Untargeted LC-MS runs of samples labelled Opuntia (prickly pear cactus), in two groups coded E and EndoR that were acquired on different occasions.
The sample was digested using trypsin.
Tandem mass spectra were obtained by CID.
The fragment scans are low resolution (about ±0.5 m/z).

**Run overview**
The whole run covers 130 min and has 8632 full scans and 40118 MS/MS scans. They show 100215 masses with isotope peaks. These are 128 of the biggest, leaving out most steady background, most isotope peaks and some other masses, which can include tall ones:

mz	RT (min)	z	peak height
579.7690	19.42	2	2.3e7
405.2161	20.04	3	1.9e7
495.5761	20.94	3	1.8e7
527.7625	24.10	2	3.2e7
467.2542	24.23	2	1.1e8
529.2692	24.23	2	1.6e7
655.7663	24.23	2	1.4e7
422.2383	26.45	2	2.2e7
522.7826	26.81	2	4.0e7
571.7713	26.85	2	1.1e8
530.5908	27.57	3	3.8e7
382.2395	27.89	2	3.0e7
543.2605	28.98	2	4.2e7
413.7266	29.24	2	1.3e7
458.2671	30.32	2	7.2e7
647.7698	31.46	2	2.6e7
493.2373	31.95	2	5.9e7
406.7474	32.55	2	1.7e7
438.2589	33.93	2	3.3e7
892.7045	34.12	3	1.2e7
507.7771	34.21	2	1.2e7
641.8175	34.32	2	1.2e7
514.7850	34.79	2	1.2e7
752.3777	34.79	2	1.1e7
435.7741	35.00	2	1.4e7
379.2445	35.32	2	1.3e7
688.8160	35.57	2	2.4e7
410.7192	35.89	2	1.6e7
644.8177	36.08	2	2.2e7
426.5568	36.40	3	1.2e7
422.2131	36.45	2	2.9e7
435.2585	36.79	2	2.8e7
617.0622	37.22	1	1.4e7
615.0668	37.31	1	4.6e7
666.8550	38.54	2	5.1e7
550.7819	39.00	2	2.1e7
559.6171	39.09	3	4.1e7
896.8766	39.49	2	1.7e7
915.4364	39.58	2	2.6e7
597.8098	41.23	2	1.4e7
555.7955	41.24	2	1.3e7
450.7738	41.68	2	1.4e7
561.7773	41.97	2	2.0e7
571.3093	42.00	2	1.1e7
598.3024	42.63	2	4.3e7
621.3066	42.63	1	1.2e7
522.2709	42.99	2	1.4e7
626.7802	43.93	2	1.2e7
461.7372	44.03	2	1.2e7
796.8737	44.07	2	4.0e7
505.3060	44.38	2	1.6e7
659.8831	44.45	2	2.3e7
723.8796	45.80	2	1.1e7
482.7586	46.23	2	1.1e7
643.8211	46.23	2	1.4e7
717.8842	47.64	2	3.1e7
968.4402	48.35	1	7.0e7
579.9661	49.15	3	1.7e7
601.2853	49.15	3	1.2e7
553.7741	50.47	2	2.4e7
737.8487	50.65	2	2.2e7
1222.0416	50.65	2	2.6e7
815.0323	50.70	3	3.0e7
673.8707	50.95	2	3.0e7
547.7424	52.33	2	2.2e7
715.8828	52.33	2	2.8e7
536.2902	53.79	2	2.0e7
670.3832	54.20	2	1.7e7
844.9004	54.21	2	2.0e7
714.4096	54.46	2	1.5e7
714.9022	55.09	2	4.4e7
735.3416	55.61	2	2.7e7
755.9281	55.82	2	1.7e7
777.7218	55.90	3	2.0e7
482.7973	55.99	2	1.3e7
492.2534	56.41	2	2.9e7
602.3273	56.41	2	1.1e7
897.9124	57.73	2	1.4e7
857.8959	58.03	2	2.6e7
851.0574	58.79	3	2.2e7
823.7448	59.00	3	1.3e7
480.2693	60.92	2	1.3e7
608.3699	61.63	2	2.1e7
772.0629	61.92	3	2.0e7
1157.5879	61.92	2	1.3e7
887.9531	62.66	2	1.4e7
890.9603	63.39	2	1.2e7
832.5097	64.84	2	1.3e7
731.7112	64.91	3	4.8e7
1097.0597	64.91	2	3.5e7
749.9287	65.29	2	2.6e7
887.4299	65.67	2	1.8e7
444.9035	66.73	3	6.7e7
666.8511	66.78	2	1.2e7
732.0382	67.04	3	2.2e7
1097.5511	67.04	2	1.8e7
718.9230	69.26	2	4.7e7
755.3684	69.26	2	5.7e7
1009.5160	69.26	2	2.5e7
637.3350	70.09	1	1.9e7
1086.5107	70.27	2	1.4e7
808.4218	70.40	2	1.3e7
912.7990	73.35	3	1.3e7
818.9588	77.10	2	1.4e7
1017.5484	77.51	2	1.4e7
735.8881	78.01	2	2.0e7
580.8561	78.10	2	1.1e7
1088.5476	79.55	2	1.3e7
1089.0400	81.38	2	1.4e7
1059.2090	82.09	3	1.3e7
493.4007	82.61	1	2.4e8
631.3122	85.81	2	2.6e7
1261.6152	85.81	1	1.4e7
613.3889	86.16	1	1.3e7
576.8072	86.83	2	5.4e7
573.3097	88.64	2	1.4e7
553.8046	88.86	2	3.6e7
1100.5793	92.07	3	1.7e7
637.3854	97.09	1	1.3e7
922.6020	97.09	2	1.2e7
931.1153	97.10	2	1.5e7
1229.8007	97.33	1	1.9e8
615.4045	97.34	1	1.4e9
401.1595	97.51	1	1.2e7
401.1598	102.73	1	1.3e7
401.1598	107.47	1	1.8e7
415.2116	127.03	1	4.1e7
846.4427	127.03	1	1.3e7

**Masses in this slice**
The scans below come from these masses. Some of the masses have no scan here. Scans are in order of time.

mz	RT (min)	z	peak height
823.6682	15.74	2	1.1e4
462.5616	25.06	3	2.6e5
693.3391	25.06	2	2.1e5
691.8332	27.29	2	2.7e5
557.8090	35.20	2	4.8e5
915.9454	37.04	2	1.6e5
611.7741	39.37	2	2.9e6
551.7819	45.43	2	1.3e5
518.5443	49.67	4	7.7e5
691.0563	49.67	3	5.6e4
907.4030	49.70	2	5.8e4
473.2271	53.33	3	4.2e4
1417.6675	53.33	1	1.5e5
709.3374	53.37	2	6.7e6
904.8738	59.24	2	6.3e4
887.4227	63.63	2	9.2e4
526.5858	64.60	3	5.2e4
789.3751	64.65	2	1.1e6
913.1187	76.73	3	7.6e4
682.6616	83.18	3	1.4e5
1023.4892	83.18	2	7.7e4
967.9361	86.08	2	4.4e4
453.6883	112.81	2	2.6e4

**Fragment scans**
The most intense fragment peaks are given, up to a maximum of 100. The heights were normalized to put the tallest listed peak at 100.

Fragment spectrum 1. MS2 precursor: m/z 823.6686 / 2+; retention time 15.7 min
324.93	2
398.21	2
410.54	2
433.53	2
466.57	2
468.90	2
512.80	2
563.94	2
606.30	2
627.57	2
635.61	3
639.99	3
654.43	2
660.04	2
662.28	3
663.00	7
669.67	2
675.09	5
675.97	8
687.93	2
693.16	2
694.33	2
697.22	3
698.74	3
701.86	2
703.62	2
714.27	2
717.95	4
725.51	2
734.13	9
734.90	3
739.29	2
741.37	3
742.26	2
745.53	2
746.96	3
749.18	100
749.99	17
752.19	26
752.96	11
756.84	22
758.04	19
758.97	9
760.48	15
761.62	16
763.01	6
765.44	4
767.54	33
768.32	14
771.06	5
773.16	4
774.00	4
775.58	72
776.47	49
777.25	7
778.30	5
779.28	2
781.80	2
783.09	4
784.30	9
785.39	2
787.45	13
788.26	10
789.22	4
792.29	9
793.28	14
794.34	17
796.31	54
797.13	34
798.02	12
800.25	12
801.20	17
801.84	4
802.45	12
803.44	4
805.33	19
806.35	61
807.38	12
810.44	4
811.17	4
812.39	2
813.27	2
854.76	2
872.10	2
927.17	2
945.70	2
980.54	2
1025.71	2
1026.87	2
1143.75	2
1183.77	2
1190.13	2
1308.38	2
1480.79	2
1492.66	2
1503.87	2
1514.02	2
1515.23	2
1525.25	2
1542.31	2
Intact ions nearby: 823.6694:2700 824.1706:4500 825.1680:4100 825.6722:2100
Assignment: unassigned

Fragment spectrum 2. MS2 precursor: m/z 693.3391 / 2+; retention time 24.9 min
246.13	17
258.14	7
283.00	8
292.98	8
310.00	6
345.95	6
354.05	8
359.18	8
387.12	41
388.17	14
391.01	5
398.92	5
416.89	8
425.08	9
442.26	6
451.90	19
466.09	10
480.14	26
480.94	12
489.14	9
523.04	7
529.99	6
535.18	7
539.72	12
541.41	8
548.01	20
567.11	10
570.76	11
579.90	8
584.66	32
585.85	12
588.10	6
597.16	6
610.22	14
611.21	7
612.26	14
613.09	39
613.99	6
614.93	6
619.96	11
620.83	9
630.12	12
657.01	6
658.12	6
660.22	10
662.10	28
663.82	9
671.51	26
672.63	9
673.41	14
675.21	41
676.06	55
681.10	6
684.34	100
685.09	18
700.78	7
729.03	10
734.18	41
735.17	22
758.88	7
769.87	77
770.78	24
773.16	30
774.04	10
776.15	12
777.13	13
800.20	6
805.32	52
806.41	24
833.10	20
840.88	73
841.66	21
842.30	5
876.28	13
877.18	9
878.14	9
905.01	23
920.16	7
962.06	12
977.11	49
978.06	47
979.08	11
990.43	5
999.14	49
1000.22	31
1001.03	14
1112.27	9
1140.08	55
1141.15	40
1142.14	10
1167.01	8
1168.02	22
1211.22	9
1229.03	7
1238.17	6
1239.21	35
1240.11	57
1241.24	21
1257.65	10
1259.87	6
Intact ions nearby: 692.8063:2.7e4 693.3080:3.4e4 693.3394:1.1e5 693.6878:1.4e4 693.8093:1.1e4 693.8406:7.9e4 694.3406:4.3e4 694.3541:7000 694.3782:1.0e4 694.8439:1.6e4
Assignment: RTEPEYGSGYVK, 99%
Annotation:
* 246.13 = y2
* 387.12 = y7 2+ or b3
* 391.01 = y3-H2O
* 466.09 = y4 or b4-H2O
* 610.22 = y6
* 611.21 = y6 isotope
* 613.09 = b5
* 613.99 = b5 isotope
* 614.93 = y11 2+
* 684.34 = parent-H2O 2+
* 773.16 = y7
* 774.04 = y7 isotope
* 776.15 = b6
* 833.10 = b7
* 920.16 = b8
* 977.11 = b9
* 999.14 = y9
* 1000.22 = y9 isotope
* 1140.08 = b10
* 1141.15 = b10 isotope
* 1211.22 = y11-H2O or a11
* 1239.21 = b11

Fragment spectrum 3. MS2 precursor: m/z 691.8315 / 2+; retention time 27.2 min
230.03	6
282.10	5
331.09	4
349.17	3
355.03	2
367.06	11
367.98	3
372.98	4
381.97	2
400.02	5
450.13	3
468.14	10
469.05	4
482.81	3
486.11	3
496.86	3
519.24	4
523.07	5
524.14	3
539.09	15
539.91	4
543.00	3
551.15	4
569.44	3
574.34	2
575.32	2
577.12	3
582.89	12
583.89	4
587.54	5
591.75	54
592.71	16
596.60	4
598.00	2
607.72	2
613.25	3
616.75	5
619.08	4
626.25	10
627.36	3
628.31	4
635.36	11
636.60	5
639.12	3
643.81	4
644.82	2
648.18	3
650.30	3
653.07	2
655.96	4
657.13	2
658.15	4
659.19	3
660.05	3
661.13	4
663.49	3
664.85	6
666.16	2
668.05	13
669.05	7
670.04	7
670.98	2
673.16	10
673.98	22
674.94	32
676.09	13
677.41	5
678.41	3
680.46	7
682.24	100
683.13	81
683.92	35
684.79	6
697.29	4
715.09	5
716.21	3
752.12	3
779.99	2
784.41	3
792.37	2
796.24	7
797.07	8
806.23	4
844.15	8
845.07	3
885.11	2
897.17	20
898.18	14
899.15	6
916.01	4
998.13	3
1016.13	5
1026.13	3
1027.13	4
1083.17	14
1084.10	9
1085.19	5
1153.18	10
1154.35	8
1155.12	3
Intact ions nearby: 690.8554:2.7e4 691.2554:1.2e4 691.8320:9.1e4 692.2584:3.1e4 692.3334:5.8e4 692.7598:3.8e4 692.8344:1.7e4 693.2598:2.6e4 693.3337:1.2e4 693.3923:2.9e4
Assignment: ISVGETQEATHPN, 99%
Annotation:
* 230.03 = y2
* 282.10 = b3-H2O
* 367.06 = y3
* 367.98 = y3 isotope
* 468.14 = y4 or b5-H2O
* 486.11 = b5
* 539.09 = y5
* 539.91 = y5 isotope
* 591.75 = y11 2+
* 626.25 = y12-H2O 2+ or b12 2+
* 635.36 = y12 2+
* 668.05 = y6
* 669.05 = y6 isotope
* 715.09 = b7
* 716.21 = b7 isotope
* 796.24 = y7
* 844.15 = b8
* 845.07 = b8 isotope
* 897.17 = y8
* 1016.13 = b10
* 1026.13 = y9
* 1083.17 = y10
* 1084.10 = y10 isotope
* 1153.18 = b11
* 1154.35 = b11 isotope

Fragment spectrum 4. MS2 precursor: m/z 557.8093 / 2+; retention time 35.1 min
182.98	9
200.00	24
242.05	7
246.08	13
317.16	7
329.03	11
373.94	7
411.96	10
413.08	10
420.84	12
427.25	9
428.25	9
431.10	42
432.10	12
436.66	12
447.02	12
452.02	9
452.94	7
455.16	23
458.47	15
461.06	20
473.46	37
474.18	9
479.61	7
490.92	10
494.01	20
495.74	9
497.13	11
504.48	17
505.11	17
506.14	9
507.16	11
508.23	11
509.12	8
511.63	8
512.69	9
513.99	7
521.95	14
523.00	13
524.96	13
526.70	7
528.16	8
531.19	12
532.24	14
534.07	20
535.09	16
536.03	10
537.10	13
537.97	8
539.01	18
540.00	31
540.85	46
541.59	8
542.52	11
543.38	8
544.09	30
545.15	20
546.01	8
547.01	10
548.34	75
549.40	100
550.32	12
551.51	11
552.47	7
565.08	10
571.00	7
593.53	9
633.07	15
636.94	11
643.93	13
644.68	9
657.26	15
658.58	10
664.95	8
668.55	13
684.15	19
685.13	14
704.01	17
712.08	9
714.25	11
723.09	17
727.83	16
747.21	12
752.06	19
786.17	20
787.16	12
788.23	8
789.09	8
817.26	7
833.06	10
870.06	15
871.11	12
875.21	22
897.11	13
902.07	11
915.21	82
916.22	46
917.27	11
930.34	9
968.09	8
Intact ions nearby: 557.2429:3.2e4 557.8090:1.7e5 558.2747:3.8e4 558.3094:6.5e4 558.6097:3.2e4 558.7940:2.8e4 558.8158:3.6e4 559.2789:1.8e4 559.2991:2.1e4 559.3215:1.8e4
Assignment: AQEELVQVAK, 99%
Annotation:
* 182.98 = b2-NH3
* 200.00 = b2 or y2-H2O
* 317.16 = y3
* 329.03 = b3 or y6 2+
* 544.09 = y5
* 548.34 = parent-H2O 2+
* 549.40 = parent-NH3 2+
* 571.00 = b5
* 657.26 = y6
* 786.17 = y7
* 787.16 = y7 isotope
* 897.11 = b8
* 915.21 = y8
* 916.22 = y8 isotope
* 968.09 = b9

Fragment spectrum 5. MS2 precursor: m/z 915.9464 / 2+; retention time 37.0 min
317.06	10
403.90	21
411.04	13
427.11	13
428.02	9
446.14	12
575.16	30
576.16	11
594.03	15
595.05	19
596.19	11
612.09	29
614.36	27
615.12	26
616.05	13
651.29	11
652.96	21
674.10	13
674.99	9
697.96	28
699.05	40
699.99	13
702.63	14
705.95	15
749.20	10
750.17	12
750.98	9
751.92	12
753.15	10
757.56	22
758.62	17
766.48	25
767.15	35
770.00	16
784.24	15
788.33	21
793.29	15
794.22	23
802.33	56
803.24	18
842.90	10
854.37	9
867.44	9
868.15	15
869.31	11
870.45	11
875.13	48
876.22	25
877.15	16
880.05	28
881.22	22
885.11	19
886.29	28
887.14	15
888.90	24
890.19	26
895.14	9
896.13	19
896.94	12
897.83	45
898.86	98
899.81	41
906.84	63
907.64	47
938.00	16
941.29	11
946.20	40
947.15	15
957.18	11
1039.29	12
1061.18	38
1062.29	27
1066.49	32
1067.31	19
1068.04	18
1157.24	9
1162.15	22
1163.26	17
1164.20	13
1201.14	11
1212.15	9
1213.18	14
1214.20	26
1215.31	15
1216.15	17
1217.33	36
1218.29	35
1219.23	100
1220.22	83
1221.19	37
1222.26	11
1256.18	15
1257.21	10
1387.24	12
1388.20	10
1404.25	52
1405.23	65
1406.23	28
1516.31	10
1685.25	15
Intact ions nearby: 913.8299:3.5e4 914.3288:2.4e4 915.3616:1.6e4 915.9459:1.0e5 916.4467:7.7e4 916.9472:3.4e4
Assignment: GGLAQGQGTDASNVEEAVK, 99%
Annotation:
* 317.06 = y3
* 427.11 = b5
* 446.14 = y4
* 575.16 = y5
* 576.16 = y5 isotope
* 594.03 = b7-H2O
* 595.05 = b7-NH3
* 612.09 = b7
* 674.10 = y6
* 702.63 = y14 2+
* 767.15 = y15 2+
* 770.00 = b9
* 788.33 = y7
* 802.33 = y16 2+
* 868.15 = b10-NH3
* 875.13 = y8
* 876.22 = y8 isotope
* 885.11 = b10
* 906.84 = parent-H2O 2+
* 946.20 = y9
* 947.15 = y9 isotope
* 1061.18 = y10
* 1062.29 = y10 isotope
* 1157.24 = b13
* 1162.15 = y11
* 1163.26 = y11 isotope
* 1219.23 = y12
* 1220.22 = y12 isotope
* 1256.18 = b14
* 1257.21 = b14 isotope
* 1404.25 = y14

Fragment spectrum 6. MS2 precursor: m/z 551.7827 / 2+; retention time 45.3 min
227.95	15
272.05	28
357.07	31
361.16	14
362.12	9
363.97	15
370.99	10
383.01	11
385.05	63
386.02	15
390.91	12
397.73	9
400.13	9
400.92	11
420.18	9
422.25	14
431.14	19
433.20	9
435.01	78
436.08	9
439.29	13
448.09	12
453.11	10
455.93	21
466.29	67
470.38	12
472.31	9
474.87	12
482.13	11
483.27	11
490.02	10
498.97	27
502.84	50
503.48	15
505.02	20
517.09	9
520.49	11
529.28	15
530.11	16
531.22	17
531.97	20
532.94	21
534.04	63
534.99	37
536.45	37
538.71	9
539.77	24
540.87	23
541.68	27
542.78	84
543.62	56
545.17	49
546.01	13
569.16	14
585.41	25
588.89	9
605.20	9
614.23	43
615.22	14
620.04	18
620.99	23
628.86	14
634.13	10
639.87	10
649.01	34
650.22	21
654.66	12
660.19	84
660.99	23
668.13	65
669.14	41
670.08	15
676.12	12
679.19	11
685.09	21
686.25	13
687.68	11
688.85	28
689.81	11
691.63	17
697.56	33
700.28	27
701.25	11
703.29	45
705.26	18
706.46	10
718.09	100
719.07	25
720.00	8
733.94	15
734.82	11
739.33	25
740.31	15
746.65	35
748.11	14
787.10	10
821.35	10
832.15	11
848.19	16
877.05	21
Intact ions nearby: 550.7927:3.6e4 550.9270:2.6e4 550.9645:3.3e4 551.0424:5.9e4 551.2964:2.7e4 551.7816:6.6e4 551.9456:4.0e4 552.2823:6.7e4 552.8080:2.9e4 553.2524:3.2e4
Assignment: VTALPSVAC[+57.0215]NA, 98%
Annotation:
* 272.05 = b3
* 357.07 = a4
* 363.97 = y3
* 385.05 = b4
* 386.02 = b4 isotope
* 435.01 = y4
* 436.08 = y4 isotope
* 482.13 = b5
* 534.04 = y5
* 542.78 = parent-H2O 2+
* 569.16 = b6
* 668.13 = b7
* 718.09 = y7
* 719.07 = y7 isotope
* 739.33 = b8
* 740.31 = b8 isotope

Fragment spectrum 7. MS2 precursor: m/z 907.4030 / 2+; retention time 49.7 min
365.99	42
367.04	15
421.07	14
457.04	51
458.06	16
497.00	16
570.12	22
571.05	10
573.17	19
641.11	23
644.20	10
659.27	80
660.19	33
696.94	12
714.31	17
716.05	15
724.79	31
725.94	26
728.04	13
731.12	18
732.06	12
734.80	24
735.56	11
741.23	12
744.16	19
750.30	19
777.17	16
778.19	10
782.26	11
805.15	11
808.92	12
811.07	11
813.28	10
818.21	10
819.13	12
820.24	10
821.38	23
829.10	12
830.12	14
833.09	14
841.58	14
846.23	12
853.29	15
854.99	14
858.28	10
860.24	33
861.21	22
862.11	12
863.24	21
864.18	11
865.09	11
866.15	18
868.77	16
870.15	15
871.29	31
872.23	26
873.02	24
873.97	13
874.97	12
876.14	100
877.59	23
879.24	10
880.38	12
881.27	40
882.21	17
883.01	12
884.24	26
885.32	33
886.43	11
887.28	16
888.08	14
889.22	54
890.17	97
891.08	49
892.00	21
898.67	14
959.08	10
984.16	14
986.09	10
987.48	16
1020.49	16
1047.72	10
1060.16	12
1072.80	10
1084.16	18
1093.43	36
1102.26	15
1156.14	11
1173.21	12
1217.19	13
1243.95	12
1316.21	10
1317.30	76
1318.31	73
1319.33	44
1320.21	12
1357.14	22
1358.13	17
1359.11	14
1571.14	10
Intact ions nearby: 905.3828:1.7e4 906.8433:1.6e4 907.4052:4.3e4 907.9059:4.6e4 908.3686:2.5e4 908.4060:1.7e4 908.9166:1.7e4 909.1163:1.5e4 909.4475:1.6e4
Assignment: SYDMPC[+57.0215]TVESASLEPK, 99%
Annotation:
* 365.99 = b3
* 367.04 = b3 isotope
* 497.00 = b4
* 573.17 = y5
* 644.20 = y6
* 659.27 = y12 2+
* 724.79 = y13 2+
* 731.12 = y7
* 782.26 = y14 2+
* 854.99 = b7 or y15-H2O 2+
* 860.24 = y8
* 861.21 = y8 isotope
* 1317.30 = y12
* 1318.31 = y12 isotope

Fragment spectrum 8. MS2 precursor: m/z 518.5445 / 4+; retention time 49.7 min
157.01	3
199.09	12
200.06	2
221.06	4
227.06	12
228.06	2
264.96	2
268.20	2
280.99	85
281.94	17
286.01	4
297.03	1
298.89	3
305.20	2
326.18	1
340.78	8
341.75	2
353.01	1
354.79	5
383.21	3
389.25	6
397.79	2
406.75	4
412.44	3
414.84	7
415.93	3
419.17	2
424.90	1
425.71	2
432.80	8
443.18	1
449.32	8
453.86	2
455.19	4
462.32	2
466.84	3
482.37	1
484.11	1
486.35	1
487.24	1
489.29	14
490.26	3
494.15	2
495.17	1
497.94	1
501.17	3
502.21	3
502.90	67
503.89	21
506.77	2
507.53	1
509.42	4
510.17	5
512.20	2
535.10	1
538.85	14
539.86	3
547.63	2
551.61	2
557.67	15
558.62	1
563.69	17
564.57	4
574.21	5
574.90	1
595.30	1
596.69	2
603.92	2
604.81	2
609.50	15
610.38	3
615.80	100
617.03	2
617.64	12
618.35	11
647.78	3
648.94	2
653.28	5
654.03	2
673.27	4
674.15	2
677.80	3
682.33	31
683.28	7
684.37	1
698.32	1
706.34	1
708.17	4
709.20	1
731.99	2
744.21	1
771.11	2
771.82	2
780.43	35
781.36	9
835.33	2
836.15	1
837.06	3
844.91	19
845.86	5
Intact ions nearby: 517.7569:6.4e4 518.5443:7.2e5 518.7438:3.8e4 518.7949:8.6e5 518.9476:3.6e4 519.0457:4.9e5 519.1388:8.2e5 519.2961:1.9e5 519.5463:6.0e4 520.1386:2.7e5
Assignment: LIGVEPVESAVLSGGKPGPHK, 99%
Annotation:
* 199.09 = a2
* 227.06 = b2
* 383.21 = b4
* 489.29 = y10 2+ or b10-H2O 2+
* 512.20 = b5
* 538.85 = y11 2+ or b11-H2O 2+
* 563.69 = y17 3+
* 615.80 = y19 3+
* 617.64 = y13 2+
* 682.33 = y14 2+
* 780.43 = y16 2+
* 844.91 = y17 2+

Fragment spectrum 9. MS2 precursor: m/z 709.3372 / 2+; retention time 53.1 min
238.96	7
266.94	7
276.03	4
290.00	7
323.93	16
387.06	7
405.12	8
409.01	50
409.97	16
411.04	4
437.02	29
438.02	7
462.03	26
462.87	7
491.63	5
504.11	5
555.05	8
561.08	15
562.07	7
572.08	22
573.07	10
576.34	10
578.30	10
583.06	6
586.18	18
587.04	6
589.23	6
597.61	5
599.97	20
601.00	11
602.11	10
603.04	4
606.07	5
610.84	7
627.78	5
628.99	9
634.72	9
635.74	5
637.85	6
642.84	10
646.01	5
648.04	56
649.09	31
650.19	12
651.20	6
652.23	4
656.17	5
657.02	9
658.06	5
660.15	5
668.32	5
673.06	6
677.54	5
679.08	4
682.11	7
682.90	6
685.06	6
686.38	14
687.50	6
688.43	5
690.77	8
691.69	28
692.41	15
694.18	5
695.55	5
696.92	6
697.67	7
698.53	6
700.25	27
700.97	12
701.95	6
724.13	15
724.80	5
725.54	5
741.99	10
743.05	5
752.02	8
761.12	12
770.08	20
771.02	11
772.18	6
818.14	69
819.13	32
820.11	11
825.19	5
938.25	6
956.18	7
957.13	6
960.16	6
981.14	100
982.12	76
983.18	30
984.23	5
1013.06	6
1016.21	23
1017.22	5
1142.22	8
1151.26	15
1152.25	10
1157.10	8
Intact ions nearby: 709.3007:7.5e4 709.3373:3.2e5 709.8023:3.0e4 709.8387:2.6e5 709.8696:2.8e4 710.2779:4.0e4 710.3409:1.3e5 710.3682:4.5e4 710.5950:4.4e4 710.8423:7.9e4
Assignment: YCGIYGISVGEEK, 99%
Annotation:
* 266.94 = b2
* 276.03 = y2
* 323.93 = b3
* 437.02 = b4
* 438.02 = b4 isotope
* 462.03 = y4
* 462.87 = y4 isotope
* 561.08 = y5
* 562.07 = y5 isotope
* 572.08 = a5
* 576.34 = y11 2+
* 599.97 = b5
* 628.99 = a6
* 648.04 = y6
* 649.09 = y6 isotope
* 657.02 = b6
* 658.06 = b6 isotope
* 700.25 = parent-H2O 2+
* 752.02 = b7-H2O
* 761.12 = y7
* 770.08 = b7
* 771.02 = b7 isotope
* 818.14 = y8
* 819.13 = y8 isotope
* 938.25 = b9-H2O
* 956.18 = b9
* 981.14 = y9
* 982.12 = y9 isotope
* 1142.22 = b11
* 1151.26 = y11
* 1152.25 = y11 isotope

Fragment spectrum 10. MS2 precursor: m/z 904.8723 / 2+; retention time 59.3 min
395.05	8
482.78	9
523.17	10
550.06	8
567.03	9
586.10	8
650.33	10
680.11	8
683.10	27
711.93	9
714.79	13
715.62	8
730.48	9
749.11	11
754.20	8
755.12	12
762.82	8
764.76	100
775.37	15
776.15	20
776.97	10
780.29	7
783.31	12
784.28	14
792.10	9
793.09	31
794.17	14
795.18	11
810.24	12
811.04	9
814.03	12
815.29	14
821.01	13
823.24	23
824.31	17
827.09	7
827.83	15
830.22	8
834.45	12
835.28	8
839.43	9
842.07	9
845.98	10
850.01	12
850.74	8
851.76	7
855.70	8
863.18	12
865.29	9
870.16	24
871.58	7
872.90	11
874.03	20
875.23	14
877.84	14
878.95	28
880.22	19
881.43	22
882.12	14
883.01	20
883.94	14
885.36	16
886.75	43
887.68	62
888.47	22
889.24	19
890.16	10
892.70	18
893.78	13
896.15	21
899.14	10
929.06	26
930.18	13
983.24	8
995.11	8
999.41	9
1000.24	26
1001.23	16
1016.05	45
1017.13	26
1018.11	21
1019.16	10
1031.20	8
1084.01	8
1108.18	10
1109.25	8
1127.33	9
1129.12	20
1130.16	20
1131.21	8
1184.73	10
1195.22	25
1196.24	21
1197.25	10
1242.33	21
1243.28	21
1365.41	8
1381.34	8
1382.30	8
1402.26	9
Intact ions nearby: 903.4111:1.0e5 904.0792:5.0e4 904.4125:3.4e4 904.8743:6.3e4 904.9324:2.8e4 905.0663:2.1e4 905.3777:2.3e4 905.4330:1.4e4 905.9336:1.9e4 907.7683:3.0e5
Assignment: NEYC[+57.0215]LLSDMC[+57.0215]QGYR, 99%
Annotation:
* 395.05 = y3
* 523.17 = y4
* 550.06 = b4-NH3
* 567.03 = b4
* 680.11 = b5
* 683.10 = y5
* 776.15 = b6-NH3
* 776.97 = b6-NH3 isotope
* 783.31 = y12 2+
* 793.09 = b6
* 794.17 = b6 isotope
* 814.03 = y6
* 863.18 = b7-NH3
* 880.22 = b7
* 929.06 = y7
* 930.18 = y7 isotope
* 995.11 = b8
* 1016.05 = y8
* 1017.13 = y8 isotope
* 1108.18 = b9-H2O
* 1109.25 = b9-H2O isotope
* 1129.12 = y9
* 1242.33 = y10
* 1402.26 = y11

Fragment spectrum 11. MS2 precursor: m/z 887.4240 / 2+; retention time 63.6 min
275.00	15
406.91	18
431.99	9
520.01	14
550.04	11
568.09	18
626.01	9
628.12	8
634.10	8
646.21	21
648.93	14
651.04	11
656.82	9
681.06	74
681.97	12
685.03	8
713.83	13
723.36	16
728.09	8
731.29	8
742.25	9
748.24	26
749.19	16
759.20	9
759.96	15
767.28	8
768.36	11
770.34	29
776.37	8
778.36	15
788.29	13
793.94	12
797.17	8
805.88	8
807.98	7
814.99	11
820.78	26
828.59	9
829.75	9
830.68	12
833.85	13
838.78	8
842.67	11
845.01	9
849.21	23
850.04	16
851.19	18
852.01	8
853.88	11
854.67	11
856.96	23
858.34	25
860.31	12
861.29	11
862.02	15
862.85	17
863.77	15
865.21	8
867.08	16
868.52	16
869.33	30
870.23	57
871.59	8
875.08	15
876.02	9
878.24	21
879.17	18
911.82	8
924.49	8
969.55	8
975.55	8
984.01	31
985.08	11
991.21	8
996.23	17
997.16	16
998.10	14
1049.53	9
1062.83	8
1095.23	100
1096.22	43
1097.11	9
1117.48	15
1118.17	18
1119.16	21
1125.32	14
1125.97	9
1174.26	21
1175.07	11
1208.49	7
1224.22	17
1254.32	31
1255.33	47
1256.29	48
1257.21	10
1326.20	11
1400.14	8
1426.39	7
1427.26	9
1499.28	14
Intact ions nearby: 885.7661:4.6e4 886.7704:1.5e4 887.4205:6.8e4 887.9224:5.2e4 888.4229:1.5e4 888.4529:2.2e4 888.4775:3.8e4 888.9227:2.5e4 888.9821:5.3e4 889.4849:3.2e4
Assignment: YAITAEEFTNEMVGAK, 99%
Annotation:
* 275.00 = y3
* 520.01 = b5
* 628.12 = y11 2+
* 634.10 = y6
* 713.83 = y13 2+
* 731.29 = y7-NH3
* 748.24 = y7
* 770.34 = y14 2+
* 778.36 = b7
* 805.88 = y15 2+
* 849.21 = y8
* 878.24 = parent-H2O 2+
* 996.23 = y9
* 1125.32 = y10
* 1254.32 = y11
* 1426.39 = y13

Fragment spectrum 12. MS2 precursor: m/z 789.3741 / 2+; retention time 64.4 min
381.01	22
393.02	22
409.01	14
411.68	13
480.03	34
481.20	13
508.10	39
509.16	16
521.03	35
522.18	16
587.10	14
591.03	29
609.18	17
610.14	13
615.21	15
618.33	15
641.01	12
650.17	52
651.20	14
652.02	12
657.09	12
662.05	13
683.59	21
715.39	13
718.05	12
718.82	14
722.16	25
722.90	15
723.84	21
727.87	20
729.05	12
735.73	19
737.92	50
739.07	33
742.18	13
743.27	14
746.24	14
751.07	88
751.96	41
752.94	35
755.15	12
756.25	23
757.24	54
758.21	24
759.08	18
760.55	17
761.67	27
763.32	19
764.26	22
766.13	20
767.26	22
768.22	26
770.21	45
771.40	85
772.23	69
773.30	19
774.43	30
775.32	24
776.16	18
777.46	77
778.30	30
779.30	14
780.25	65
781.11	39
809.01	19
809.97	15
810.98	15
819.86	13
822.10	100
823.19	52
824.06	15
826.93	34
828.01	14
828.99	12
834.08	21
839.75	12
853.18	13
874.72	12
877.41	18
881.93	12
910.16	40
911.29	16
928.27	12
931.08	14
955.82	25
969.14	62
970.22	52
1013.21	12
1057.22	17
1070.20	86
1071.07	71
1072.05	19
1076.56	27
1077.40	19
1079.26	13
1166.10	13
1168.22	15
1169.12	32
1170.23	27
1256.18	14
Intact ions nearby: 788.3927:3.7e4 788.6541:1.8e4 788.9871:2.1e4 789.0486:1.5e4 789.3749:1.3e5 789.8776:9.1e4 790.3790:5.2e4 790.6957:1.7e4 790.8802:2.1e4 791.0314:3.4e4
Assignment: GFGFVTFATEQAM[+15.9949]R, 99%
Annotation:
* 381.01 = a4
* 393.02 = y3
* 409.01 = b4
* 411.68 = y7 2+
* 508.10 = b5
* 509.16 = b5 isotope
* 521.03 = y4
* 522.18 = y4 isotope
* 591.03 = b6-H2O
* 609.18 = b6
* 650.17 = y5
* 651.20 = y5 isotope
* 751.07 = y6
* 751.96 = y6 isotope
* 756.25 = b7
* 780.25 = parent-H2O 2+
* 822.10 = y7
* 823.19 = y7 isotope
* 910.16 = b9-H2O
* 911.29 = b9-H2O isotope
* 928.27 = b9
* 969.14 = y8
* 1057.22 = b10
* 1070.20 = y9
* 1071.07 = y9 isotope
* 1168.22 = b11-NH3
* 1169.12 = y10
* 1170.23 = y10 isotope

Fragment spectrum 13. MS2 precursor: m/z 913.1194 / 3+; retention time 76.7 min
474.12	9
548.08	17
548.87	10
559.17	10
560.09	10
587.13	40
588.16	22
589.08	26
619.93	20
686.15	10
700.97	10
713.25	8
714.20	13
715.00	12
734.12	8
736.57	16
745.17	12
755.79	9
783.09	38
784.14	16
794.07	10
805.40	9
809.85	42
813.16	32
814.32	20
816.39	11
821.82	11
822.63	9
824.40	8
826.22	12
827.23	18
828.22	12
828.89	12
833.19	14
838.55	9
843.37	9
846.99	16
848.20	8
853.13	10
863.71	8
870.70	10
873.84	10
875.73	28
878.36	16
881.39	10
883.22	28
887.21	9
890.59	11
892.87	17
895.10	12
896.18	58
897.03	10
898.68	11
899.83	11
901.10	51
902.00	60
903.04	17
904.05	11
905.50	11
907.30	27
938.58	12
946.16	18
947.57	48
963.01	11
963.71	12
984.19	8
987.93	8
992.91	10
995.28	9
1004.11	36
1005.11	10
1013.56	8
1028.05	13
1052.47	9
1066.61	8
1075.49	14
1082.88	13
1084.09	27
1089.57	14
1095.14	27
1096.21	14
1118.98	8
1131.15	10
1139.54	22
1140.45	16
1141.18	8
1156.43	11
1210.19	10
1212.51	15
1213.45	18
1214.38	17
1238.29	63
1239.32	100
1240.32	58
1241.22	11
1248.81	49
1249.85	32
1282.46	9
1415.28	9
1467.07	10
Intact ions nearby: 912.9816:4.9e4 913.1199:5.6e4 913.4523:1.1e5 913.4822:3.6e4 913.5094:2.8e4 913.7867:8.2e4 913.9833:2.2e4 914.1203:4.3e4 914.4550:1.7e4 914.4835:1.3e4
Assignment: QIAFTGLLSNKPEENPDFFNWNR, 99%
Annotation:
* 587.13 = b11 2+
* 589.08 = y4
* 713.25 = b7-H2O
* 714.20 = b7-NH3
* 734.12 = y11 2+
* 783.09 = y12 2+
* 821.82 = b15 2+
* 846.99 = y13 2+
* 883.22 = y6
* 907.30 = parent-H2O 3+
* 947.57 = y15 2+
* 1004.11 = y16 2+
* 1139.54 = y19 2+
* 1248.81 = y21 2+

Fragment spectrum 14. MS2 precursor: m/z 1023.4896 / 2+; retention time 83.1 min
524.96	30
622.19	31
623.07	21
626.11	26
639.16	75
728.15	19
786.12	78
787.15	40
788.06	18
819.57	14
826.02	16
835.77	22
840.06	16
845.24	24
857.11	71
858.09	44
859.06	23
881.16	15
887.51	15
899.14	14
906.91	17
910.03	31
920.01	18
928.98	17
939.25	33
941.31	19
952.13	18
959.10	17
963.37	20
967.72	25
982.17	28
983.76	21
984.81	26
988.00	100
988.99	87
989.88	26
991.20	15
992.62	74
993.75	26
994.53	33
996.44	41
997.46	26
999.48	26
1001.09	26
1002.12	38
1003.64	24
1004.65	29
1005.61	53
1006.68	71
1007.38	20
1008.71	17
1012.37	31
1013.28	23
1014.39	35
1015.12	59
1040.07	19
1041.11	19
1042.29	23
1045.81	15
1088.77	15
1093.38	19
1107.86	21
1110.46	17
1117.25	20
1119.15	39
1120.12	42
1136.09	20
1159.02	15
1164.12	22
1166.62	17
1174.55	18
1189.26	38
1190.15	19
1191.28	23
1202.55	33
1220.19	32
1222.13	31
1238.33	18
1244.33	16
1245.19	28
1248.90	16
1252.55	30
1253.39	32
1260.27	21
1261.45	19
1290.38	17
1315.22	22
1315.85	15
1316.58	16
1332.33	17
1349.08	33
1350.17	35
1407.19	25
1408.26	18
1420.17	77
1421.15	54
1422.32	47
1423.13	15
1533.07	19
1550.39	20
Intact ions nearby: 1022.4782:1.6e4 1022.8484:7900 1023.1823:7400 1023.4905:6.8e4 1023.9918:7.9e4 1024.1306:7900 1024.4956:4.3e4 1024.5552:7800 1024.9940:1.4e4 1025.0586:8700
Assignment: VGINEIAETMMAFNTNYK, 90%
Annotation:
* 524.96 = y4
* 626.11 = b6
* 639.16 = y5
* 786.12 = y6
* 787.15 = y6 isotope
* 826.02 = b8
* 857.11 = y7
* 858.09 = y7 isotope
* 988.00 = y8
* 1014.39 = parent-H2O 2+
* 1119.15 = y9
* 1189.26 = b11
* 1190.15 = b11 isotope
* 1220.19 = y10
* 1260.27 = b12
* 1261.45 = b12 isotope
* 1332.33 = y11-NH3
* 1420.17 = y12
* 1421.15 = y12 isotope

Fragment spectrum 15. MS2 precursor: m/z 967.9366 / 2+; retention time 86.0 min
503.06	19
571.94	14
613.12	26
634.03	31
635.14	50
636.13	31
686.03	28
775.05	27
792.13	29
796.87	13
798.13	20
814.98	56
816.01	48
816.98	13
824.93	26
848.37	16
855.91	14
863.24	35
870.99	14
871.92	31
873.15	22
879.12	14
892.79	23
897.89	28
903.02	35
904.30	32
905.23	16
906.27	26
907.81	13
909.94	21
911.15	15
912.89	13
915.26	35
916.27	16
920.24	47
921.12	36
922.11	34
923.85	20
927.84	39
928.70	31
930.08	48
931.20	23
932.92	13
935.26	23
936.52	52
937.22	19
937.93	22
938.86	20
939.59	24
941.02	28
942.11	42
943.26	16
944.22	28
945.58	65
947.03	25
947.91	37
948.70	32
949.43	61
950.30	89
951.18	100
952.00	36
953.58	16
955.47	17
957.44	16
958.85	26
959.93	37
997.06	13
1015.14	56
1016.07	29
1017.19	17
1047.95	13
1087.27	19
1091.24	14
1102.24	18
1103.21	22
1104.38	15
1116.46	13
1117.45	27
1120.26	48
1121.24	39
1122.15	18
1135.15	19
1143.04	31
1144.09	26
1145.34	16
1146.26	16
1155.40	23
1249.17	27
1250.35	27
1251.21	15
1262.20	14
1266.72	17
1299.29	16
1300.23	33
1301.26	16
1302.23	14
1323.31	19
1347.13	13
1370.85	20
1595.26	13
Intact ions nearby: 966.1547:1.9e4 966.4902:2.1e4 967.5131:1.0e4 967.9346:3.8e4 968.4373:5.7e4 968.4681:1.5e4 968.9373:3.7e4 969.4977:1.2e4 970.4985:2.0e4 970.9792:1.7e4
Assignment: FFANQALQSIENTMM[+15.9949]SS, 45%; or FFANQALQSIENTM[+15.9949]MSS, 45%
Too few site-determining ions to place the modification firmly.
Annotation for the first candidate:
* 571.94 = y5
* 686.03 = y6
* 775.05 = b7-NH3
* 792.13 = b7
* 814.98 = y7
* 920.24 = b8
* 958.85 = parent-H2O 2+
* 1015.14 = y9
* 1016.07 = y9 isotope
* 1102.24 = b10-H2O
* 1120.26 = b10
* 1121.24 = b10 isotope
* 1143.04 = y10
* 1144.09 = y10 isotope

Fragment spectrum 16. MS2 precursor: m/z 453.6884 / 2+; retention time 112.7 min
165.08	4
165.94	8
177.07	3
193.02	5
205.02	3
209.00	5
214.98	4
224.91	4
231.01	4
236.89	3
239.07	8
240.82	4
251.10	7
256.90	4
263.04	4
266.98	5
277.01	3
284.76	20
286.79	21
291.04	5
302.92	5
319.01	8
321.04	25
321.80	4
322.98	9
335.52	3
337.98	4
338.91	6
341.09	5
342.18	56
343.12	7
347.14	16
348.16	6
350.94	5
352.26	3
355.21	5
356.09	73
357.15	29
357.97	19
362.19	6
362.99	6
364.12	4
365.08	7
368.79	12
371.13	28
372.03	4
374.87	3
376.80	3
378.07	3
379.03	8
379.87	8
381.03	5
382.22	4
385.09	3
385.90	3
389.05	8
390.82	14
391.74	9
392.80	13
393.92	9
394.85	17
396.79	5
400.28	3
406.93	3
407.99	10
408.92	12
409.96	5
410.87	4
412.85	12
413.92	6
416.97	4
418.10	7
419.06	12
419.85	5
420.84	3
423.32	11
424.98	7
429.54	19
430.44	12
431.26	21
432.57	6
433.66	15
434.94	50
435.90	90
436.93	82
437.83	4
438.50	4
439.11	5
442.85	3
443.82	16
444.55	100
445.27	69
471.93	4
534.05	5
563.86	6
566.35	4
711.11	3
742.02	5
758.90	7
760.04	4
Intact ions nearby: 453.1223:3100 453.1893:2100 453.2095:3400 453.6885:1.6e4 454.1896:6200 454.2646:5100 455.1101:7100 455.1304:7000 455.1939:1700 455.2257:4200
Assignment: none found

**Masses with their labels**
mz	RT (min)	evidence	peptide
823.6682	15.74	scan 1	unknown
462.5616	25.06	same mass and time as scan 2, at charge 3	RTEPEYGSGYVK
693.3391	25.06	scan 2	RTEPEYGSGYVK
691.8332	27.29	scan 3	ISVGETQEATHPN
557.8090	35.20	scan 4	AQEELVQVAK
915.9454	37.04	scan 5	GGLAQGQGTDASNVEEAVK
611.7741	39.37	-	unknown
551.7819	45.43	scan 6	VTALPSVAC[+57.0215]NA
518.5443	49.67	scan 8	LIGVEPVESAVLSGGKPGPHK
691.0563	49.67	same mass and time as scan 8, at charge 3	LIGVEPVESAVLSGGKPGPHK
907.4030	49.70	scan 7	SYDMPC[+57.0215]TVESASLEPK
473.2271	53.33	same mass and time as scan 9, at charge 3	YCGIYGISVGEEK
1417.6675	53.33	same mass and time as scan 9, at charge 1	YCGIYGISVGEEK
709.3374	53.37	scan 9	YCGIYGISVGEEK
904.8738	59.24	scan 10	NEYC[+57.0215]LLSDMC[+57.0215]QGYR
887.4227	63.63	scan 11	YAITAEEFTNEMVGAK
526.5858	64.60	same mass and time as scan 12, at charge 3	GFGFVTFATEQAM[+15.9949]R
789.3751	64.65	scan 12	GFGFVTFATEQAM[+15.9949]R
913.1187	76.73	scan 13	QIAFTGLLSNKPEENPDFFNWNR
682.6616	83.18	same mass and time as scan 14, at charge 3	VGINEIAETMMAFNTNYK
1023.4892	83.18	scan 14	VGINEIAETMMAFNTNYK
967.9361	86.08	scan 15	FFANQALQSIENTMM[+15.9949]SS (site uncertain)
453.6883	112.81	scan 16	unknown